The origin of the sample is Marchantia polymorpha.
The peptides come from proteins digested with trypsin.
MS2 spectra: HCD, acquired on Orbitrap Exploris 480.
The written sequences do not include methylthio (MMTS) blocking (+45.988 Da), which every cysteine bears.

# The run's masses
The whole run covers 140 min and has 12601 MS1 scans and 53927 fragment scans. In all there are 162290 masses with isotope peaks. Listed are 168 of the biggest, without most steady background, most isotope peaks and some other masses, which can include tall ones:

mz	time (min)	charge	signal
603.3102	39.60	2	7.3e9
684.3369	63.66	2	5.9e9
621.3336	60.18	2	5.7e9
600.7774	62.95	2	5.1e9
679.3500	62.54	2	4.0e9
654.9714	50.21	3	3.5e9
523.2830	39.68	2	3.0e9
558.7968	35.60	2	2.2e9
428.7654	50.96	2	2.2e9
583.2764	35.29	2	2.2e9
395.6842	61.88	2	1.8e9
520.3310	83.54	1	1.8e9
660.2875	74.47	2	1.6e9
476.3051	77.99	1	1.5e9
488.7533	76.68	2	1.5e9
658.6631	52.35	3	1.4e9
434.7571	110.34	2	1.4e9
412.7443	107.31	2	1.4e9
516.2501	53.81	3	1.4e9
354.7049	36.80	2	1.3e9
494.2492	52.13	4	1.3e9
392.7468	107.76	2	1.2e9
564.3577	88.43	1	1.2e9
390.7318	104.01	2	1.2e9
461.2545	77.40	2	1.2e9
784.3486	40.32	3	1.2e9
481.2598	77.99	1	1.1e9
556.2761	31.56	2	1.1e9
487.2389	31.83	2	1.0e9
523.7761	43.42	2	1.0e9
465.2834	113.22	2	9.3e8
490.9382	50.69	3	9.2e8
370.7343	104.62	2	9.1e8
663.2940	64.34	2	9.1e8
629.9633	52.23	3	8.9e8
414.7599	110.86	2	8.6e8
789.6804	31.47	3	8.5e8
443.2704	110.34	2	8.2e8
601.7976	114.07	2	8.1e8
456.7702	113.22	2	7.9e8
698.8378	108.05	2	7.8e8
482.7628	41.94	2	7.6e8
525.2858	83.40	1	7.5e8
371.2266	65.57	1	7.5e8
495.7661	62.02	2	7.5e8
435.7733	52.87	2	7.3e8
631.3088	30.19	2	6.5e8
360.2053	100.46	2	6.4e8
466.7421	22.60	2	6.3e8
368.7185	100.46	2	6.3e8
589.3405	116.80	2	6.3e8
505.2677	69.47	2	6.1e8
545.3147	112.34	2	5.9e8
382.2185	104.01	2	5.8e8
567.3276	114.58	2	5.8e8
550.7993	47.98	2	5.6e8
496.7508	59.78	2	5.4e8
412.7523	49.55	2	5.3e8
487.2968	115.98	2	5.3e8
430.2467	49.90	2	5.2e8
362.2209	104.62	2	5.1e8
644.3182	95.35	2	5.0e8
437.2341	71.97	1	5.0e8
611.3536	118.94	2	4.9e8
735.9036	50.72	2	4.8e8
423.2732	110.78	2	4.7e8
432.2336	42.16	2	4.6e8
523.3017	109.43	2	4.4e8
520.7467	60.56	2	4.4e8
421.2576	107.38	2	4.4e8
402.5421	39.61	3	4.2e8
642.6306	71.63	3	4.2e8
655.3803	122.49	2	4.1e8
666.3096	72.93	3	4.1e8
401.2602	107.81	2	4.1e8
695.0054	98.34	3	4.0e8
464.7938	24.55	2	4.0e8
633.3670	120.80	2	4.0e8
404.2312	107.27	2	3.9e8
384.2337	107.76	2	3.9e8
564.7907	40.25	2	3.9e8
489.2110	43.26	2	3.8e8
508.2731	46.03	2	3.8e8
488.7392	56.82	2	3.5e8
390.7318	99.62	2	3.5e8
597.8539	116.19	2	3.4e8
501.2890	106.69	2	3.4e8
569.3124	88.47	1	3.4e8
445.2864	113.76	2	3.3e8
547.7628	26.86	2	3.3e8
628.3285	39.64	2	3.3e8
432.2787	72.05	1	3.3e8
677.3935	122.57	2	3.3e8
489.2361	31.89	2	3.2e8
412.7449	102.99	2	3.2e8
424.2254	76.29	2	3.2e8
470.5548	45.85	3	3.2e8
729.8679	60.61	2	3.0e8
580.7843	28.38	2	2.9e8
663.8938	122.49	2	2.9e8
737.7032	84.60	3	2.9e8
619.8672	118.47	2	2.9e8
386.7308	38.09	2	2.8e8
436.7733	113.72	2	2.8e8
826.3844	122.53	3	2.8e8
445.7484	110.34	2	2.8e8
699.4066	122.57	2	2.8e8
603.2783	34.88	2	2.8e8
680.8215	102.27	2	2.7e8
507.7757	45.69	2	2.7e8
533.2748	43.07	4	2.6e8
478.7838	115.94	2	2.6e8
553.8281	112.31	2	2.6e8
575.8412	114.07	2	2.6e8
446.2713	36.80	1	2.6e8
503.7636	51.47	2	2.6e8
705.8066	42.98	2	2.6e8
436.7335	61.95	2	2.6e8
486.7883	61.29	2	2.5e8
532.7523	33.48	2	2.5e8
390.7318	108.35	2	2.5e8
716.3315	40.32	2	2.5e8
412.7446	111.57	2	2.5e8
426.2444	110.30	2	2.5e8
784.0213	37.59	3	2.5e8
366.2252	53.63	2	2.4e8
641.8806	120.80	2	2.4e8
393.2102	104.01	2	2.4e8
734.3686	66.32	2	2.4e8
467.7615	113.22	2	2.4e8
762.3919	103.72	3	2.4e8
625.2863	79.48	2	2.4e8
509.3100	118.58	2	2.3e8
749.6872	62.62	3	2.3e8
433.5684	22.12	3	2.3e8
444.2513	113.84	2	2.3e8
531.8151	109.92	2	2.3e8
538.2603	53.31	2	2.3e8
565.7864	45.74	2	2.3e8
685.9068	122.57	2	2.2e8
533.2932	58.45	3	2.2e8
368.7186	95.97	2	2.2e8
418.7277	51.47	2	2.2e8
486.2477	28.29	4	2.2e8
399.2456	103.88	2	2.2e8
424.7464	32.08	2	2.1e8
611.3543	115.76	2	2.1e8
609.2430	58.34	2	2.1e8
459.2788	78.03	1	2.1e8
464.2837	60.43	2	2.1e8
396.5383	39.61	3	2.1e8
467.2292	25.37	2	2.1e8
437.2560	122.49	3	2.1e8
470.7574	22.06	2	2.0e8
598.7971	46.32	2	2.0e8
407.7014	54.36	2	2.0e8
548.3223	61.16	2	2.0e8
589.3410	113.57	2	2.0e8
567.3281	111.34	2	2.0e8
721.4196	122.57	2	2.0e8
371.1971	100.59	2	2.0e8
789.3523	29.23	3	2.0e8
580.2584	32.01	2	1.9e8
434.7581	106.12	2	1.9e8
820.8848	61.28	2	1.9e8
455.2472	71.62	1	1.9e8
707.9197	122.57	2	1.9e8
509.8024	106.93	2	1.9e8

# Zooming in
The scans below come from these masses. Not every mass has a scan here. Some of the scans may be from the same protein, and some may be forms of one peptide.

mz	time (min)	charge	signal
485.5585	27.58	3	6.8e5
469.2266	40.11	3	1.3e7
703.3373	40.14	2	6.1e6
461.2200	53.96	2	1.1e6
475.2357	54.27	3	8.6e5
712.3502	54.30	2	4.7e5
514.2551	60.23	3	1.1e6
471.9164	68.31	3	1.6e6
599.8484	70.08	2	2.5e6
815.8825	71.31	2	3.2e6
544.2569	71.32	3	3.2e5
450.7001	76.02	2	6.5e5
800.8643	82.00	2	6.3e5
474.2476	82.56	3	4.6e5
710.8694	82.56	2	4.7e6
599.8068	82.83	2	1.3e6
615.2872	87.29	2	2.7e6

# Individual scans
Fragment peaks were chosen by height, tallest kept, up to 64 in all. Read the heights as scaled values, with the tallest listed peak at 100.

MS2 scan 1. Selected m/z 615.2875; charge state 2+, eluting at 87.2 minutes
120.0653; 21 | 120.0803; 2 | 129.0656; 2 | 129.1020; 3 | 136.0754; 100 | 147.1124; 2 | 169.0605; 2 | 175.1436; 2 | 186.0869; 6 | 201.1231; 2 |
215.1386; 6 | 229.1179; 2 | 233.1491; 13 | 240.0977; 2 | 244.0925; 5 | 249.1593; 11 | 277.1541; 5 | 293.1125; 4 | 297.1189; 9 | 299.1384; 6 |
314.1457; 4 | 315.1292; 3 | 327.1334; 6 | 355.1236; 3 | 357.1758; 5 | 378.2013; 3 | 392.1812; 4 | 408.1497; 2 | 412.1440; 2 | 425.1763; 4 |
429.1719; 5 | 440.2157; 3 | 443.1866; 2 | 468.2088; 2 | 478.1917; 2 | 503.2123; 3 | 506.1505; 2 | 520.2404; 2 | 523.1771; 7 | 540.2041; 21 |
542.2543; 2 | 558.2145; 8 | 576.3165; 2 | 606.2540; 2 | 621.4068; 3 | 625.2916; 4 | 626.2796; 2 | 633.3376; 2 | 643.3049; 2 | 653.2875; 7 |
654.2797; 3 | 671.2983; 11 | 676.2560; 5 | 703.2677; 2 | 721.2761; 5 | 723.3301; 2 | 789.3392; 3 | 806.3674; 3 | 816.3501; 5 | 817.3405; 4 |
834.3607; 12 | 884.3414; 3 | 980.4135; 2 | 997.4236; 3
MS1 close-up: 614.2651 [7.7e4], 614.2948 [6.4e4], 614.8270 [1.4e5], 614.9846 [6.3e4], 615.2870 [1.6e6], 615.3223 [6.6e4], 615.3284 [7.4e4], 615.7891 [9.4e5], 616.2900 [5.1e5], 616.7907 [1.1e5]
Candidate peptides:
  EGQQDIYYIT	99%
Peaks accounted for:
120.07 → y1
233.15 → y2
315.13 → b3
443.19 → b4
558.21 → b5
671.30 → b6
834.36 → b7
997.42 → b8
215.14 → y2-18
378.20 → y3-18
169.06 → b2-18
297.12 → b3-18
425.18 → b4-18
540.20 → b5-18
653.29 → b6-18
816.35 → b7-18
817.34 → b7-17
643.30 → a6
806.37 → a7
186.09 → internal GQ
201.12 → internal DI-28
229.12 → internal DI
244.09 → internal QD
249.16 → internal IY-28
277.15 → internal IY
299.14 → internal YY-28
314.15 → internal GQQ
327.13 → internal YY
357.18 → internal QDI
392.18 → internal DIY
429.17 → internal GQQD
440.22 → internal IYY
520.24 → internal QDIY
136.08 → Imm-Y

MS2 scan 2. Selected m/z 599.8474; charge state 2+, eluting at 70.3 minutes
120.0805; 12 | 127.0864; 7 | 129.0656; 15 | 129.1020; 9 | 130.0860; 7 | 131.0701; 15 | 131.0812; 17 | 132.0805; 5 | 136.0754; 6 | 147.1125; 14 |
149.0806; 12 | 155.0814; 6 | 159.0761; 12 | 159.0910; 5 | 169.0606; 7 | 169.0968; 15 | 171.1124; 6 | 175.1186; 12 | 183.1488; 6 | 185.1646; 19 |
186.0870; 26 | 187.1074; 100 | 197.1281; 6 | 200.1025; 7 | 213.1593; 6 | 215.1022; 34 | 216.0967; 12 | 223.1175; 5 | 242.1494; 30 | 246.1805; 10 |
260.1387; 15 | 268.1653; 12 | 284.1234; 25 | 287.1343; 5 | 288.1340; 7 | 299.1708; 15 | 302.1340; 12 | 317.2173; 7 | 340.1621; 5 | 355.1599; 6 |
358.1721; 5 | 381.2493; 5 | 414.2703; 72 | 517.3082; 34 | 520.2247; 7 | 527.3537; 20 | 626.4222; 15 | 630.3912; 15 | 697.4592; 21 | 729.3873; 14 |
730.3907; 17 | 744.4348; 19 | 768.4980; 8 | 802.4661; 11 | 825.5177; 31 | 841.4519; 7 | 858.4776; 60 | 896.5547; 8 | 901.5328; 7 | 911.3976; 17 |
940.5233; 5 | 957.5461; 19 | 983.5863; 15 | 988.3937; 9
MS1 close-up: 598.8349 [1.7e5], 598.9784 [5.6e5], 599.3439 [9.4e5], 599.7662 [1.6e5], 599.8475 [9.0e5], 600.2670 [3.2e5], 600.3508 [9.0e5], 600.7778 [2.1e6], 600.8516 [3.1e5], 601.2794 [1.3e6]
Candidate peptides:
  AGLVNNLGTIAR	99%
Peaks accounted for:
175.12 → y1
517.31 → y5
630.39 → y6
744.43 → y7
858.48 → y8
957.55 → y9
129.07 → b2
242.15 → b3
841.45 → y8-17
940.52 → y9-17

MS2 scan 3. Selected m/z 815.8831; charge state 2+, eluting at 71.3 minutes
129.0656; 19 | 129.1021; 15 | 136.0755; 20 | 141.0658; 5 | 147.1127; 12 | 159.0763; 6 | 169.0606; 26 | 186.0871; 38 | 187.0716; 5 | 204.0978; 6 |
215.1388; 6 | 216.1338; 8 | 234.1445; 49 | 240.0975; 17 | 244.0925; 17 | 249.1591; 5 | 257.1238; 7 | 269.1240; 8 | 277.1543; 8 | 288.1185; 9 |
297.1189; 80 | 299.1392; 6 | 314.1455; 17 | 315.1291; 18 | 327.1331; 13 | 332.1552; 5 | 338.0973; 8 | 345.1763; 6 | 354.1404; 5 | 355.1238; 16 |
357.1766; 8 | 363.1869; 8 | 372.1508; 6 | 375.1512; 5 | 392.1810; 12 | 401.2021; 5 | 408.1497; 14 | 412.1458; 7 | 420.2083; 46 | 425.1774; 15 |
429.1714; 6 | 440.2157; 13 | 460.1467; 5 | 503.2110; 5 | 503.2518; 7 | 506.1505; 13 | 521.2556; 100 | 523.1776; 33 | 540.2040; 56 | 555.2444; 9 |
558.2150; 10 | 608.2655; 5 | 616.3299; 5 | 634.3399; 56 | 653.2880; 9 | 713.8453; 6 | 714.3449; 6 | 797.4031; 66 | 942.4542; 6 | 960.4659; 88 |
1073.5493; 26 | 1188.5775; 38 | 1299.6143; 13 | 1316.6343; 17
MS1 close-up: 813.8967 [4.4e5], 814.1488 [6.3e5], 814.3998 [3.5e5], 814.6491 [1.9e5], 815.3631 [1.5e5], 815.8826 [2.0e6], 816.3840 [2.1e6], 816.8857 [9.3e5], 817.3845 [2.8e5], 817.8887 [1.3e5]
Relative to scan 1, this peptide measures about 401.19 Da heavier. Recurring here: that scan's b3 and b5. Shifted by that mass: scan 1's y1 to 521.26 (y5 here), y2 to 634.34 (y6 here).
Candidate peptides:
  EGQQDIYYITGESK	99%
Peaks accounted for:
147.11 → y1
234.14 → y2
363.19 → y3
420.21 → y4
521.26 → y5
634.34 → y6
797.40 → y7
960.47 → y8
1073.55 → y9
1188.58 → y10
1316.63 → y11
187.07 → b2
315.13 → b3
558.22 → b5
129.10 → y1-18
216.13 → y2-18
345.18 → y3-18
616.33 → y6-18
942.45 → y8-18
1299.61 → y11-17
713.85 → y12-18(2+)
169.06 → b2-18
297.12 → b3-18
425.18 → b4-18
540.20 → b5-18
653.29 → b6-18
159.08 → a2
186.09 → internal GQ
215.14 → internal IT
244.09 → internal QD
249.16 → internal IY-28
257.12 → internal QQ
277.15 → internal IY
288.12 → internal TGE
299.14 → internal YY-28
314.15 → internal GQQ
327.13 → internal YY
357.18 → internal QDI
372.15 → internal QQD
375.15 → internal TGES
392.18 → internal DIY
401.20 → internal ITGE
429.17 → internal GQQD
440.22 → internal IYY
555.24 → internal DIYY
136.08 → Imm-Y
714.34 → y12-18(2+) 13C

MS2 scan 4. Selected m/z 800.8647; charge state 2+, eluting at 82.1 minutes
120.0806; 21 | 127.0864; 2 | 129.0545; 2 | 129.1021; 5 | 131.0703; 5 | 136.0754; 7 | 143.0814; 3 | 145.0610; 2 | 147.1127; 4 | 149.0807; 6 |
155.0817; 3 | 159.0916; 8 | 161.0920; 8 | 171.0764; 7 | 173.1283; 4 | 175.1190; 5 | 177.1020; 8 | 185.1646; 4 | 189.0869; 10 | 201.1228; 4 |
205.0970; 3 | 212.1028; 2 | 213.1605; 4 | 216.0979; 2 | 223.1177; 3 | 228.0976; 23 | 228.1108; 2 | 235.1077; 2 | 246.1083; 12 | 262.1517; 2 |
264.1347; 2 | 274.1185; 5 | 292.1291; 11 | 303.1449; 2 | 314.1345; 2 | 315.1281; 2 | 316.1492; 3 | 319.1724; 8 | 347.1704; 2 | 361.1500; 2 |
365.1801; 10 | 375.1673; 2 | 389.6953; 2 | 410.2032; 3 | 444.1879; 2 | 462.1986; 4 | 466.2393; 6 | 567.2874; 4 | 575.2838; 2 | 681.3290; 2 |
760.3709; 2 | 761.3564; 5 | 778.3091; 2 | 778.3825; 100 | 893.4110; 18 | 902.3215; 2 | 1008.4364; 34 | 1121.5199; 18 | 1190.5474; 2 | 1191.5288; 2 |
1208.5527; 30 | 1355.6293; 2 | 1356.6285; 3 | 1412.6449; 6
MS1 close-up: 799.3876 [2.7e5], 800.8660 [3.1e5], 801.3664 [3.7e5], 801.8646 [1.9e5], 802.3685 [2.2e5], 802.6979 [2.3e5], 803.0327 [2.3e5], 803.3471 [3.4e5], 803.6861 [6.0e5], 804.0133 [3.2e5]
Candidate peptides:
  TSGFSLDDPNTFGSR	99%
Peaks accounted for:
175.12 → y1
262.15 → y2
319.17 → y3
466.24 → y4
567.29 → y5
681.33 → y6
778.38 → y7
389.70 → y7(2+)
893.41 → y8
1008.44 → y9
1121.52 → y10
1208.55 → y11
1355.63 → y12
1412.64 → y13
189.09 → b2
246.11 → b3
760.37 → y7-18
761.36 → y7-17
1190.55 → y11-18
1191.53 → y11-17
171.08 → b2-18
228.10 → b3-18
375.17 → b4-18
462.20 → b5-18
575.28 → b6-18
161.09 → a2
145.06 → internal SG
173.13 → internal SL-28
177.10 → internal GF-28
201.12 → internal SL
205.10 → internal GF
212.10 → internal PN
216.10 → internal NT
235.11 → internal FS
274.12 → internal SGF-18
292.13 → internal SGF
316.15 → internal SLD
120.08 → Imm-F
1356.63 → y12 13C

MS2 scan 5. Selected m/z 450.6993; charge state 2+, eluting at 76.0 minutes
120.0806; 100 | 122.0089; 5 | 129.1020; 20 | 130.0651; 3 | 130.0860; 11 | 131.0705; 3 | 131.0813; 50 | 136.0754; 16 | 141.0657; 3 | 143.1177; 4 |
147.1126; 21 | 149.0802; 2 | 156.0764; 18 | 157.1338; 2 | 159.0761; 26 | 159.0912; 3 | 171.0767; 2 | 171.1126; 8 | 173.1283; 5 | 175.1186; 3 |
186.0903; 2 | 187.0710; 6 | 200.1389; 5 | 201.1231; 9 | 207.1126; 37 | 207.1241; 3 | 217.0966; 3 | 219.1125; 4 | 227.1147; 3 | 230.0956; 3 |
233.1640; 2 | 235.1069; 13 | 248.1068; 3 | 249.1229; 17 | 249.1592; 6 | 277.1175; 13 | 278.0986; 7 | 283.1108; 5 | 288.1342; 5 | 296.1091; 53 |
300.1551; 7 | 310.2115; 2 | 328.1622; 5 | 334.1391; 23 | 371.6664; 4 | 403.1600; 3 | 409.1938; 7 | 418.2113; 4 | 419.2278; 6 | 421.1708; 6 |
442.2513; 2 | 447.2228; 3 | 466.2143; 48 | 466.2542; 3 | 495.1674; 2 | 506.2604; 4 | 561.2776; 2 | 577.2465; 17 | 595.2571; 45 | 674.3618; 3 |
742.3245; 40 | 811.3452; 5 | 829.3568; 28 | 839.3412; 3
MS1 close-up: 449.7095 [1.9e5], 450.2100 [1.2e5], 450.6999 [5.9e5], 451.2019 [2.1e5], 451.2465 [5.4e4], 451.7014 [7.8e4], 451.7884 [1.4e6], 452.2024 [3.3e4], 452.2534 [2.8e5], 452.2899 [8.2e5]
Candidate peptides:
  ASFEGLCK	99%
Peaks accounted for:
147.11 → y1
296.11 → y2
409.19 → y3
466.21 → y4
595.26 → y5
742.32 → y6
371.67 → y6(2+)
829.36 → y7
159.08 → b2
129.10 → y1-18
130.09 → y1-17
278.10 → y2-18
577.25 → y5-18
811.35 → y7-18
141.07 → b2-18
288.13 → b3-18
131.08 → a2
143.12 → internal GL-28
171.11 → internal GL
187.07 → internal EG
207.11 → internal SF-28
217.10 → internal SF-18
235.11 → internal SF
249.12 → internal FE-28
277.12 → internal FE
300.16 → internal EGL
334.14 → internal FEG
421.17 → internal SFEG
447.22 → internal FEGL
120.08 → Imm-F

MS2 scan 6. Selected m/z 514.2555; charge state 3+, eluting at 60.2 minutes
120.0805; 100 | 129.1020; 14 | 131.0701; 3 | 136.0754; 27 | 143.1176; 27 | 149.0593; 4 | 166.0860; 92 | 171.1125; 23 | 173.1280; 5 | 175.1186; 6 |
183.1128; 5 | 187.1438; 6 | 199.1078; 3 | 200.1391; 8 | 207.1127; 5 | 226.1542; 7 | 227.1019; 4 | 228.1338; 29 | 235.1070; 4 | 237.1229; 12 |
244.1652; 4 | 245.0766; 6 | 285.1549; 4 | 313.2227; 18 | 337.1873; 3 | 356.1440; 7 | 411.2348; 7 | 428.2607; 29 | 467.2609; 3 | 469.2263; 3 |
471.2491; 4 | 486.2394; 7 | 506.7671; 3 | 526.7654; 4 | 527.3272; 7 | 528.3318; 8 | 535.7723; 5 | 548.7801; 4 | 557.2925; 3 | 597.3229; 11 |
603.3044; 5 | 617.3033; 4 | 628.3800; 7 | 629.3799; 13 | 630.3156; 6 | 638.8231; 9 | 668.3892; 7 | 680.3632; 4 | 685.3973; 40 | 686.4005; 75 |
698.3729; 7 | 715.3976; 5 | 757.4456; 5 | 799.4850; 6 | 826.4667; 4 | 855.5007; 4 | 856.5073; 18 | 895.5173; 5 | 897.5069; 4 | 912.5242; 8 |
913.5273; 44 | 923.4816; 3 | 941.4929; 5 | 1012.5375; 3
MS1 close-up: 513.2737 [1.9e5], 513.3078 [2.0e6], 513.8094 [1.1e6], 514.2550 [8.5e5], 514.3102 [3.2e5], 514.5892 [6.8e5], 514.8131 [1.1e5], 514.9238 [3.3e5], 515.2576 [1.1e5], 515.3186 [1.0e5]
Candidate peptides:
  KPEEITKDEYAAF	99%
Peaks accounted for:
166.09 → y1
237.12 → y2
226.15 → b2
597.32 → b5
698.37 → b6
826.47 → b7
941.49 → b8
471.25 → b8(2+)
535.77 → b9(2+)
617.30 → b10(2+)
337.19 → b3-18
680.36 → b6-18
923.48 → b8-18
526.77 → b9-18(2+)
356.14 → internal PEE
469.23 → internal PEEI
120.08 → Imm-F
136.08 → Imm-Y

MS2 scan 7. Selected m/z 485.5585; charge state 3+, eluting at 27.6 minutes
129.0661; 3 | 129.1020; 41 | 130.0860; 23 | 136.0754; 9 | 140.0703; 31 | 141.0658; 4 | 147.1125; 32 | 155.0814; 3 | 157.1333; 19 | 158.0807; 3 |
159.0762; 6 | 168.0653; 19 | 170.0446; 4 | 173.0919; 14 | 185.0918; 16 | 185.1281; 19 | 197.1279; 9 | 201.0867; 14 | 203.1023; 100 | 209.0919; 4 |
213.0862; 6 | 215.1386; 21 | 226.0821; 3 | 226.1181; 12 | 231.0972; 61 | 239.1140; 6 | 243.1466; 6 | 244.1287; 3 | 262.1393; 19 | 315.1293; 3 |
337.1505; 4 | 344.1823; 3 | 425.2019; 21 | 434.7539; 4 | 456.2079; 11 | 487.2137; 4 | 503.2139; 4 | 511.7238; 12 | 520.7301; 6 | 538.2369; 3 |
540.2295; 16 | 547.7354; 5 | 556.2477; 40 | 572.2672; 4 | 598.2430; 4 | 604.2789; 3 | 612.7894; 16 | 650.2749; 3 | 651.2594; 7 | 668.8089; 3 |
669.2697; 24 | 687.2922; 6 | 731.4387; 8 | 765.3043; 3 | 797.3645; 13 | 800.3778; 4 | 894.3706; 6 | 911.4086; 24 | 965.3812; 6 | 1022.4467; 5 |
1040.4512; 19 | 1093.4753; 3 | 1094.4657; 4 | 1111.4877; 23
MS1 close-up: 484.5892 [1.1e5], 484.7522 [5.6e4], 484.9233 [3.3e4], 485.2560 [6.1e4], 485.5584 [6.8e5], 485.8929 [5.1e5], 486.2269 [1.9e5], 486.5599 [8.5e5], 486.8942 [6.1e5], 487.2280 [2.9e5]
Candidate peptides:
  TEIAENKEDYDK	99%
Peaks accounted for:
147.11 → y1
262.14 → y2
425.20 → y3
540.23 → y4
669.27 → y5
797.36 → y6
911.41 → y7
456.21 → y7(2+)
1040.45 → y8
520.73 → y8(2+)
1111.49 → y9
556.25 → y9(2+)
612.79 → y10(2+)
231.10 → b2
344.18 → b3
129.10 → y1-18
130.09 → y1-17
244.13 → y2-18
651.26 → y5-18
1022.45 → y8-18
511.72 → y8-18(2+)
1093.48 → y9-18
1094.47 → y9-17
547.74 → y9-17(2+)
604.28 → y10-17(2+)
213.09 → b2-18
203.10 → a2
157.13 → internal IA-28
173.09 → internal AE-28
185.13 → internal IA
201.09 → internal AE
243.15 → internal NK
315.13 → internal AEN
487.21 → internal NKED
136.08 → Imm-Y

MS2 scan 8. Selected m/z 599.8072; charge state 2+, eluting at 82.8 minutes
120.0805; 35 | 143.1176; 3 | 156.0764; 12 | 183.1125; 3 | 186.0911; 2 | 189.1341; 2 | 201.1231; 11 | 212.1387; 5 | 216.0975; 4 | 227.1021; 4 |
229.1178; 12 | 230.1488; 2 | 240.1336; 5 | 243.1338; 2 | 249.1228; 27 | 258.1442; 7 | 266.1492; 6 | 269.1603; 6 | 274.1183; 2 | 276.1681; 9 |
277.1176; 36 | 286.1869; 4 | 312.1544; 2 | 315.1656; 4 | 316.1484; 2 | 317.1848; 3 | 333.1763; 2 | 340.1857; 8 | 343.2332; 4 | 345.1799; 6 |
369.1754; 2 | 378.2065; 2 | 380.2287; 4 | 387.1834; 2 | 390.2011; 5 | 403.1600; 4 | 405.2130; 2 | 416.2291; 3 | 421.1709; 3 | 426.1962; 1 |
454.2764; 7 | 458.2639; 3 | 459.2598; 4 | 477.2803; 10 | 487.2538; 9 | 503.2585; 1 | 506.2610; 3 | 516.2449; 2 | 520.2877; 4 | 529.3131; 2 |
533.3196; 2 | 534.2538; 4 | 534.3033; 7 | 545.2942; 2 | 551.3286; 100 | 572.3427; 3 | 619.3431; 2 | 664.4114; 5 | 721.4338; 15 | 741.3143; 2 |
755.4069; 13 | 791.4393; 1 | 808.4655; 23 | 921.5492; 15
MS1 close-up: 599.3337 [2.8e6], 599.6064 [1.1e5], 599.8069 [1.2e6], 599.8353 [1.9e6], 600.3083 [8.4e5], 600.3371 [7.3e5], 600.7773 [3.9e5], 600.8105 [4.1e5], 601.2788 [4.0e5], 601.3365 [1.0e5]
Candidate peptides:
  LDSQPELFIH	95%
Peaks accounted for:
156.08 → y1
269.16 → y2
416.23 → y3
529.31 → y4
755.41 → y6
378.21 → y6(2+)
229.12 → b2
316.15 → b3
426.20 → b4-18
201.12 → a2
340.19 → internal PEL
390.20 → internal ELF
487.25 → internal PELF
120.08 → Imm-F

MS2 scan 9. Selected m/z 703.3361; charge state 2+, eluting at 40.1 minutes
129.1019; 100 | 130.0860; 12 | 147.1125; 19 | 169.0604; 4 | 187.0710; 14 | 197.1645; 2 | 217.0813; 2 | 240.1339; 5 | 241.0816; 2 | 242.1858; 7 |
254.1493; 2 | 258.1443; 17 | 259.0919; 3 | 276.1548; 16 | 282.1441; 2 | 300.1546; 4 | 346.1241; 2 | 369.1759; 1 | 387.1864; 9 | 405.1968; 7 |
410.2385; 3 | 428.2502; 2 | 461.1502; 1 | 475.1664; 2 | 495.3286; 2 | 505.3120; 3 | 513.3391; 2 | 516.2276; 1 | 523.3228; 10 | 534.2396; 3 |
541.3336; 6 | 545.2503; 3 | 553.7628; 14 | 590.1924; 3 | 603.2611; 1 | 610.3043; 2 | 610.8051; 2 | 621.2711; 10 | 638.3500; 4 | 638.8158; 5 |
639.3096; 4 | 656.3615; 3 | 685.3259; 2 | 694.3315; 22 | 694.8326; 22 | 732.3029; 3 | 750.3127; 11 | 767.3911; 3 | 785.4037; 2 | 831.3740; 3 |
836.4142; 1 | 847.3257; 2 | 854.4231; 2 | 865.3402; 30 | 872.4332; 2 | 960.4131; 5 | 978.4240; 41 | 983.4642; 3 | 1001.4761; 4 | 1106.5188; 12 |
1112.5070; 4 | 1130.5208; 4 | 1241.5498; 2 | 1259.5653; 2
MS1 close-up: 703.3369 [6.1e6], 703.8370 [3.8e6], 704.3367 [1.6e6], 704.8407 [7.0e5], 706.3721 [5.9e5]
Candidate peptides:
  EGLKLDESEEEK	99%
Peaks accounted for:
147.11 → y1
276.15 → y2
405.20 → y3
534.24 → y4
621.27 → y5
750.31 → y6
865.34 → y7
978.42 → y8
1106.52 → y9
553.76 → y9(2+)
610.30 → y10(2+)
638.82 → y11(2+)
187.07 → b2
300.15 → b3
428.25 → b4
541.33 → b5
656.36 → b6
785.40 → b7
872.43 → b8
1001.48 → b9
1130.52 → b10
1259.57 → b11
129.10 → y1-18
130.09 → y1-17
258.14 → y2-18
387.19 → y3-18
516.23 → y4-18
603.26 → y5-18
732.30 → y6-18
847.33 → y7-18
960.41 → y8-18
545.25 → y9-17(2+)
169.06 → b2-18
282.14 → b3-18
410.24 → b4-18
523.32 → b5-18
638.35 → b6-18
767.39 → b7-18
854.42 → b8-18
983.46 → b9-18
1112.51 → b10-18
1241.55 → b11-18
513.34 → a5
694.33 → precursor-18(2+)
217.08 → internal ES
241.08 → internal EE-18
242.19 → internal LK
259.09 → internal EE
346.12 → internal ESE
461.15 → internal DESE
475.17 → internal ESEE
610.81 → y10(2+) 13C
694.83 → precursor-18(2+) 13C

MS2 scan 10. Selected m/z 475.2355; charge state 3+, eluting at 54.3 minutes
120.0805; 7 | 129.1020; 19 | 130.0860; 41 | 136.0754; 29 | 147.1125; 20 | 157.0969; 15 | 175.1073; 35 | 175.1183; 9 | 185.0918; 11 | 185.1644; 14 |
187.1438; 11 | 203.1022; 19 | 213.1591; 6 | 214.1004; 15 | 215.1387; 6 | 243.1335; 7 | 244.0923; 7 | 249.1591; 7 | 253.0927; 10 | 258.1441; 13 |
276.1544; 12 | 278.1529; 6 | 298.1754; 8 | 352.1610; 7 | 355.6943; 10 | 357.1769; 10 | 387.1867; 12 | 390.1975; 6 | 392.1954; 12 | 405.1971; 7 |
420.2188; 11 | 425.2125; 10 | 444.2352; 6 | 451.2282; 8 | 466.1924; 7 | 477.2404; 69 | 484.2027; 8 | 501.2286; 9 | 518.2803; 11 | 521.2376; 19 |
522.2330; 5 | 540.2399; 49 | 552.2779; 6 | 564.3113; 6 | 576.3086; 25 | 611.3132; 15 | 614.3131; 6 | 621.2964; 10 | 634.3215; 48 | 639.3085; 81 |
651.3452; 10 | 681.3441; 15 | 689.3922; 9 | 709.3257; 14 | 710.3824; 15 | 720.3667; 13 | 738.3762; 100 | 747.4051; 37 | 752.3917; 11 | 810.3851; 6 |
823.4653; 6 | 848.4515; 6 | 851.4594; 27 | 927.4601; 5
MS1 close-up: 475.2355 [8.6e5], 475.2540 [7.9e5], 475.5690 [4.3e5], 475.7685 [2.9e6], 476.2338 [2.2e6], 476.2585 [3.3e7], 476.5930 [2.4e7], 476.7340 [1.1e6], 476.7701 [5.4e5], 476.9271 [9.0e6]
Candidate peptides:
  KEDQLEYLEEK	99%
Peaks accounted for:
147.11 → y1
276.15 → y2
405.20 → y3
203.10 → y3(2+)
518.28 → y4
681.34 → y5
810.39 → y6
258.14 → b2
501.23 → b4
614.31 → b5
129.10 → y1-18
130.09 → y1-17
387.19 → y3-18
484.20 → b4-17
357.18 → internal DQL
136.08 → Imm-Y

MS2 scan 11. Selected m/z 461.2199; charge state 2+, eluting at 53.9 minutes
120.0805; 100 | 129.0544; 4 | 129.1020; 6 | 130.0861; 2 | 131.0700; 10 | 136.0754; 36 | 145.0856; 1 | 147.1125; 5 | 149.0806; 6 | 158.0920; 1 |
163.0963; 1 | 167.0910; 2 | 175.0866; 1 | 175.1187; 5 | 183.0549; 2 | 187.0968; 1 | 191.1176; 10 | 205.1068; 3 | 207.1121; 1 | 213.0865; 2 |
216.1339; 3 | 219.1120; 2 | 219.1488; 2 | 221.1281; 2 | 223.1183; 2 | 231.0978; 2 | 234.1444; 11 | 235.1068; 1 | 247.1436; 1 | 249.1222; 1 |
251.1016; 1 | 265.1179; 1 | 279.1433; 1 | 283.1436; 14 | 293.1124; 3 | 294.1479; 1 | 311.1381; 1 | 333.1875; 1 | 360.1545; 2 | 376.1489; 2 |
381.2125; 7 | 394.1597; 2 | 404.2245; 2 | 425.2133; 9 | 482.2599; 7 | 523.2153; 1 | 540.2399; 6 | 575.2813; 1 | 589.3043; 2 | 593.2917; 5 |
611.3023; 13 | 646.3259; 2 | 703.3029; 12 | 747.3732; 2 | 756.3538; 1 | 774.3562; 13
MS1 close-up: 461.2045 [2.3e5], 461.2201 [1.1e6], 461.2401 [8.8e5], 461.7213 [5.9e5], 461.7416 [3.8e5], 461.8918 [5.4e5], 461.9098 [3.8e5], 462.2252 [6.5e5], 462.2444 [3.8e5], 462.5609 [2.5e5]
Candidate peptides:
  FYETFSK	99%
Peaks accounted for:
147.11 → y1
234.14 → y2
381.21 → y3
482.26 → y4
611.30 → y5
311.14 → b2
129.10 → y1-18
130.09 → y1-17
216.13 → y2-18
593.29 → y5-18
756.35 → y6-18
523.22 → b4-18
283.14 → a2
207.11 → internal FS-28
213.09 → internal ET-18
221.13 → internal TF-28
231.10 → internal ET
235.11 → internal FS
249.12 → internal TF
265.12 → internal YE-28
293.11 → internal YE
376.15 → internal YET-18
394.16 → internal YET
120.08 → Imm-F
136.08 → Imm-Y

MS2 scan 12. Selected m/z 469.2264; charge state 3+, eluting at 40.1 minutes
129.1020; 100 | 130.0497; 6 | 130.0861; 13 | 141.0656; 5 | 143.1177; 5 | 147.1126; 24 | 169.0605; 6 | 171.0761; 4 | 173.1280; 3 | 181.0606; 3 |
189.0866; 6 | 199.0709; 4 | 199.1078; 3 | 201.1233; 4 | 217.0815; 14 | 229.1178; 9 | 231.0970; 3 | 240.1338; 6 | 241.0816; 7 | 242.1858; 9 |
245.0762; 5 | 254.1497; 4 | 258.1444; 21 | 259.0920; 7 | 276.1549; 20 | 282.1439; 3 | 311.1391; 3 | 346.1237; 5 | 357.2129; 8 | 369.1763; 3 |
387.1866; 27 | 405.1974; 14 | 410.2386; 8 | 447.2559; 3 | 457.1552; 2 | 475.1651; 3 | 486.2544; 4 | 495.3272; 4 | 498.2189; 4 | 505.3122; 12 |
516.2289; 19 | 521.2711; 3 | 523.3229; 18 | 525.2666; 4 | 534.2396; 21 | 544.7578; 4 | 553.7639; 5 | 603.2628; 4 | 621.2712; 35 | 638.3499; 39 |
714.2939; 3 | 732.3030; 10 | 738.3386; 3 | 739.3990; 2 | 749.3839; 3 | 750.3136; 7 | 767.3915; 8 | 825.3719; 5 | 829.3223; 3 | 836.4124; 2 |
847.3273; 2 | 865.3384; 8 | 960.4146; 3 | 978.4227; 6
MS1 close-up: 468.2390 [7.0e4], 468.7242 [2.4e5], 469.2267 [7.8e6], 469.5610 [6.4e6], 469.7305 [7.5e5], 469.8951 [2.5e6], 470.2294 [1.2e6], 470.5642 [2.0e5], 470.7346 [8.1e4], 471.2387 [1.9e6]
Same neutral mass as scan 9, in a different charge state and at about the same time. Recurring here: that scan's y2, y3, y4, y5, y6, y7, y8 and y9(2+).
Candidate peptides:
  EGLKLDESEEEK	99%
Peaks accounted for:
147.11 → y1
276.15 → y2
405.20 → y3
534.24 → y4
621.27 → y5
311.14 → y5(2+)
750.31 → y6
865.34 → y7
978.42 → y8
553.76 → y9(2+)
129.10 → y1-18
130.09 → y1-17
258.14 → y2-18
387.19 → y3-18
516.23 → y4-18
603.26 → y5-18
732.30 → y6-18
847.33 → y7-18
960.41 → y8-18
544.76 → y9-18(2+)
169.06 → b2-18
282.14 → b3-18
410.24 → b4-18
523.32 → b5-18
638.35 → b6-18
767.39 → b7-18
189.09 → internal ES-28
199.07 → internal ES-18
201.12 → internal LD-28
217.08 → internal ES
229.12 → internal LD
231.10 → internal EE-28
241.08 → internal EE-18
242.19 → internal LK
245.08 → internal DE
259.09 → internal EE
346.12 → internal ESE
357.21 → internal KLD
475.17 → internal ESEE
486.25 → internal KLDE

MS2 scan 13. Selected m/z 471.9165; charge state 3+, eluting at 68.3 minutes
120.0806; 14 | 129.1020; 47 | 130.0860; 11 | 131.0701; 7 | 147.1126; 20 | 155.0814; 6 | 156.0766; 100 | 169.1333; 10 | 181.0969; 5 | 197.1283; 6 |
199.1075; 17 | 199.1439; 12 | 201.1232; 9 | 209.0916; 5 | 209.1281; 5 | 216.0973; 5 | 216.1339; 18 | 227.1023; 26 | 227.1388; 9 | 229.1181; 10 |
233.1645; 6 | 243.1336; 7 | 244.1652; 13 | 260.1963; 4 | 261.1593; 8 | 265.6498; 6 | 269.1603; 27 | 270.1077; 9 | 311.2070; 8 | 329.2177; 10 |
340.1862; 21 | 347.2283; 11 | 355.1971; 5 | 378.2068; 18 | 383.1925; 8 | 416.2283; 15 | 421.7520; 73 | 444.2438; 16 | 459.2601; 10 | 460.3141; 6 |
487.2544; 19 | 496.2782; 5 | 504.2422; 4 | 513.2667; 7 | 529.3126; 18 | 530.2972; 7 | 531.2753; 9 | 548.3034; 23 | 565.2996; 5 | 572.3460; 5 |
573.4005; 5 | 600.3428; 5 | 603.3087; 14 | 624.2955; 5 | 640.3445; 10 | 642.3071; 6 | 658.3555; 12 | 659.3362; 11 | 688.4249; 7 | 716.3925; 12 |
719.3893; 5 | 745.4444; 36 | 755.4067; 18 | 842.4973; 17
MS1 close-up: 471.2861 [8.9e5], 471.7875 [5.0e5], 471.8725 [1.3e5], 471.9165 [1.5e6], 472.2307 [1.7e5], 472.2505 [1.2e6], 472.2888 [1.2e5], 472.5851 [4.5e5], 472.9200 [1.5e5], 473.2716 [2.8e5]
Relative to scan 8, the neutral mass is about 215.13 Da heavier. The peaks in common include that scan's y1, y2, y3, y4, y6 and y6(2+). Moved by the same mass: scan 8's b2 to 444.24 (b4 here), b3 to 531.28 (b5 here).
Candidate peptides:
  SKLDSQPELFIH	99%
Peaks accounted for:
156.08 → y1
269.16 → y2
416.23 → y3
529.31 → y4
658.36 → y5
755.41 → y6
378.21 → y6(2+)
216.13 → b2
329.22 → b3
444.24 → b4
531.28 → b5
659.34 → b6
640.34 → y5-18
199.11 → b2-17
311.21 → b3-18
513.27 → b5-18
642.31 → b6-17
340.19 → internal PEL
487.25 → internal PELF
120.08 → Imm-F

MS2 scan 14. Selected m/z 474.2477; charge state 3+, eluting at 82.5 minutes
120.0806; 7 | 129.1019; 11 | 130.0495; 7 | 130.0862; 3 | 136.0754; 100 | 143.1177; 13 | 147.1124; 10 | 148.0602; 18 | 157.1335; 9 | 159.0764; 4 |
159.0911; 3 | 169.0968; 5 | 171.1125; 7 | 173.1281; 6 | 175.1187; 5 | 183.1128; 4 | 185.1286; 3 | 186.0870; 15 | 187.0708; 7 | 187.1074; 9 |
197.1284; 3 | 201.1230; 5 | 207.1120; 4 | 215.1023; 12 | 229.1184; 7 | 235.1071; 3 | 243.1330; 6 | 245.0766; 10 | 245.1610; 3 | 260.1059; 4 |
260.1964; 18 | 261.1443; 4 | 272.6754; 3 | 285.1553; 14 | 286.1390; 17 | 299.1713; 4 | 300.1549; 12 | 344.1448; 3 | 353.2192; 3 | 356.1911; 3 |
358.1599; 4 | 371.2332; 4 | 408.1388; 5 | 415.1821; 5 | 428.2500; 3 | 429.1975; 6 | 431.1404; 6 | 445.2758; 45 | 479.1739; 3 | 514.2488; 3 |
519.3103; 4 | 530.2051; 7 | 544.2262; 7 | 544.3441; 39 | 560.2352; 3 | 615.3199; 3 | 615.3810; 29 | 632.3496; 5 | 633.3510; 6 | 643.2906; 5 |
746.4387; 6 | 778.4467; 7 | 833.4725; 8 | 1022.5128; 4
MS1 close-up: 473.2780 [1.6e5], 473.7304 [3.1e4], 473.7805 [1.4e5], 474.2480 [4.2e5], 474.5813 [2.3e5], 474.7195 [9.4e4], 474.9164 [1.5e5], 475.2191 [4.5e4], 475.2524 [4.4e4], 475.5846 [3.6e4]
Candidate peptides:
  VDAIDEYAVGQLK	99%
Peaks accounted for:
147.11 → y1
260.20 → y2
445.28 → y4
544.34 → y5
272.68 → y5(2+)
615.38 → y6
778.45 → y7
1022.51 → y9
215.10 → b2
286.14 → b3
514.25 → b5
643.29 → b6
129.10 → y1-18
130.09 → y1-17
428.25 → y4-17
187.11 → a2
143.12 → internal AV-28
157.13 → internal AI-28
159.08 → internal DA-28
171.11 → internal AV
185.13 → internal AI
186.09 → internal GQ
187.07 → internal DA
201.12 → internal ID-28
207.11 → internal YA-28
229.12 → internal ID
235.11 → internal YA
245.08 → internal DE
285.16 → internal VGQ
299.17 → internal GQL
300.15 → internal DAI
356.19 → internal AVGQ
358.16 → internal IDE
408.14 → internal DEY
415.18 → internal DAID
429.20 → internal AIDE
479.17 → internal DEYA
136.08 → Imm-Y

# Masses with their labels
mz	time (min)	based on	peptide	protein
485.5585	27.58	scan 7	TEIAENKEDYDK	Histidine kinase/HSP90-like ATPase domain-containing protein (A0A176WK91)
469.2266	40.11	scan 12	EGLKLDESEEEK	Histidine kinase/HSP90-like ATPase domain-containing protein (A0A176WK91)
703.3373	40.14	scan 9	EGLKLDESEEEK	Histidine kinase/HSP90-like ATPase domain-containing protein (A0A176WK91)
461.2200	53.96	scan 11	FYETFSK	Histidine kinase/HSP90-like ATPase domain-containing protein (A0A176WK91)
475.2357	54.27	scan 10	KEDQLEYLEEK	Histidine kinase/HSP90-like ATPase domain-containing protein (A0A176WK91)
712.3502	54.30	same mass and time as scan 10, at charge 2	KEDQLEYLEEK	Histidine kinase/HSP90-like ATPase domain-containing protein (A0A176WK91)
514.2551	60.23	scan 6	KPEEITKDEYAAF	Histidine kinase/HSP90-like ATPase domain-containing protein (A0A176WK91)
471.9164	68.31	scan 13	SKLDSQPELFIH	Histidine kinase/HSP90-like ATPase domain-containing protein (A0A176WK91)
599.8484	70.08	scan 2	AGLVNNLGTIAR	Histidine kinase/HSP90-like ATPase domain-containing protein (A0A176WK91)
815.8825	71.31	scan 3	EGQQDIYYITGESK	Histidine kinase/HSP90-like ATPase domain-containing protein (A0A176WK91)
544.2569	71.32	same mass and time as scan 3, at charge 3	EGQQDIYYITGESK	Histidine kinase/HSP90-like ATPase domain-containing protein (A0A176WK91)
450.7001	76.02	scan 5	ASFEGLCK	Histidine kinase/HSP90-like ATPase domain-containing protein (A0A176WK91)
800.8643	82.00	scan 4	TSGFSLDDPNTFGSR	Histidine kinase/HSP90-like ATPase domain-containing protein (A0A176WK91)
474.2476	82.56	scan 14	VDAIDEYAVGQLK	Histidine kinase/HSP90-like ATPase domain-containing protein (A0A176WK91)
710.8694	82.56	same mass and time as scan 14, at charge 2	VDAIDEYAVGQLK	Histidine kinase/HSP90-like ATPase domain-containing protein (A0A176WK91)
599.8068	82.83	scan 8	LDSQPELFIH	Histidine kinase/HSP90-like ATPase domain-containing protein (A0A176WK91)
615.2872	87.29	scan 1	EGQQDIYYIT	Histidine kinase/HSP90-like ATPase domain-containing protein (A0A176WK91)

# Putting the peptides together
- Scans 1, 2, 3, 4, 5, 6, 7, 8, 9, 10, 11, 12, 13 and 14: 13 peptides of Histidine kinase/HSP90-like ATPase domain-containing protein (AXG93_4689s1050, A0A176WK91). These scans cover residues 61-72, 94-105, 185-195, 275-287, 400-418, 461-474, 497-509, 522-533, 541-548 and 648-662 of its 703 residues.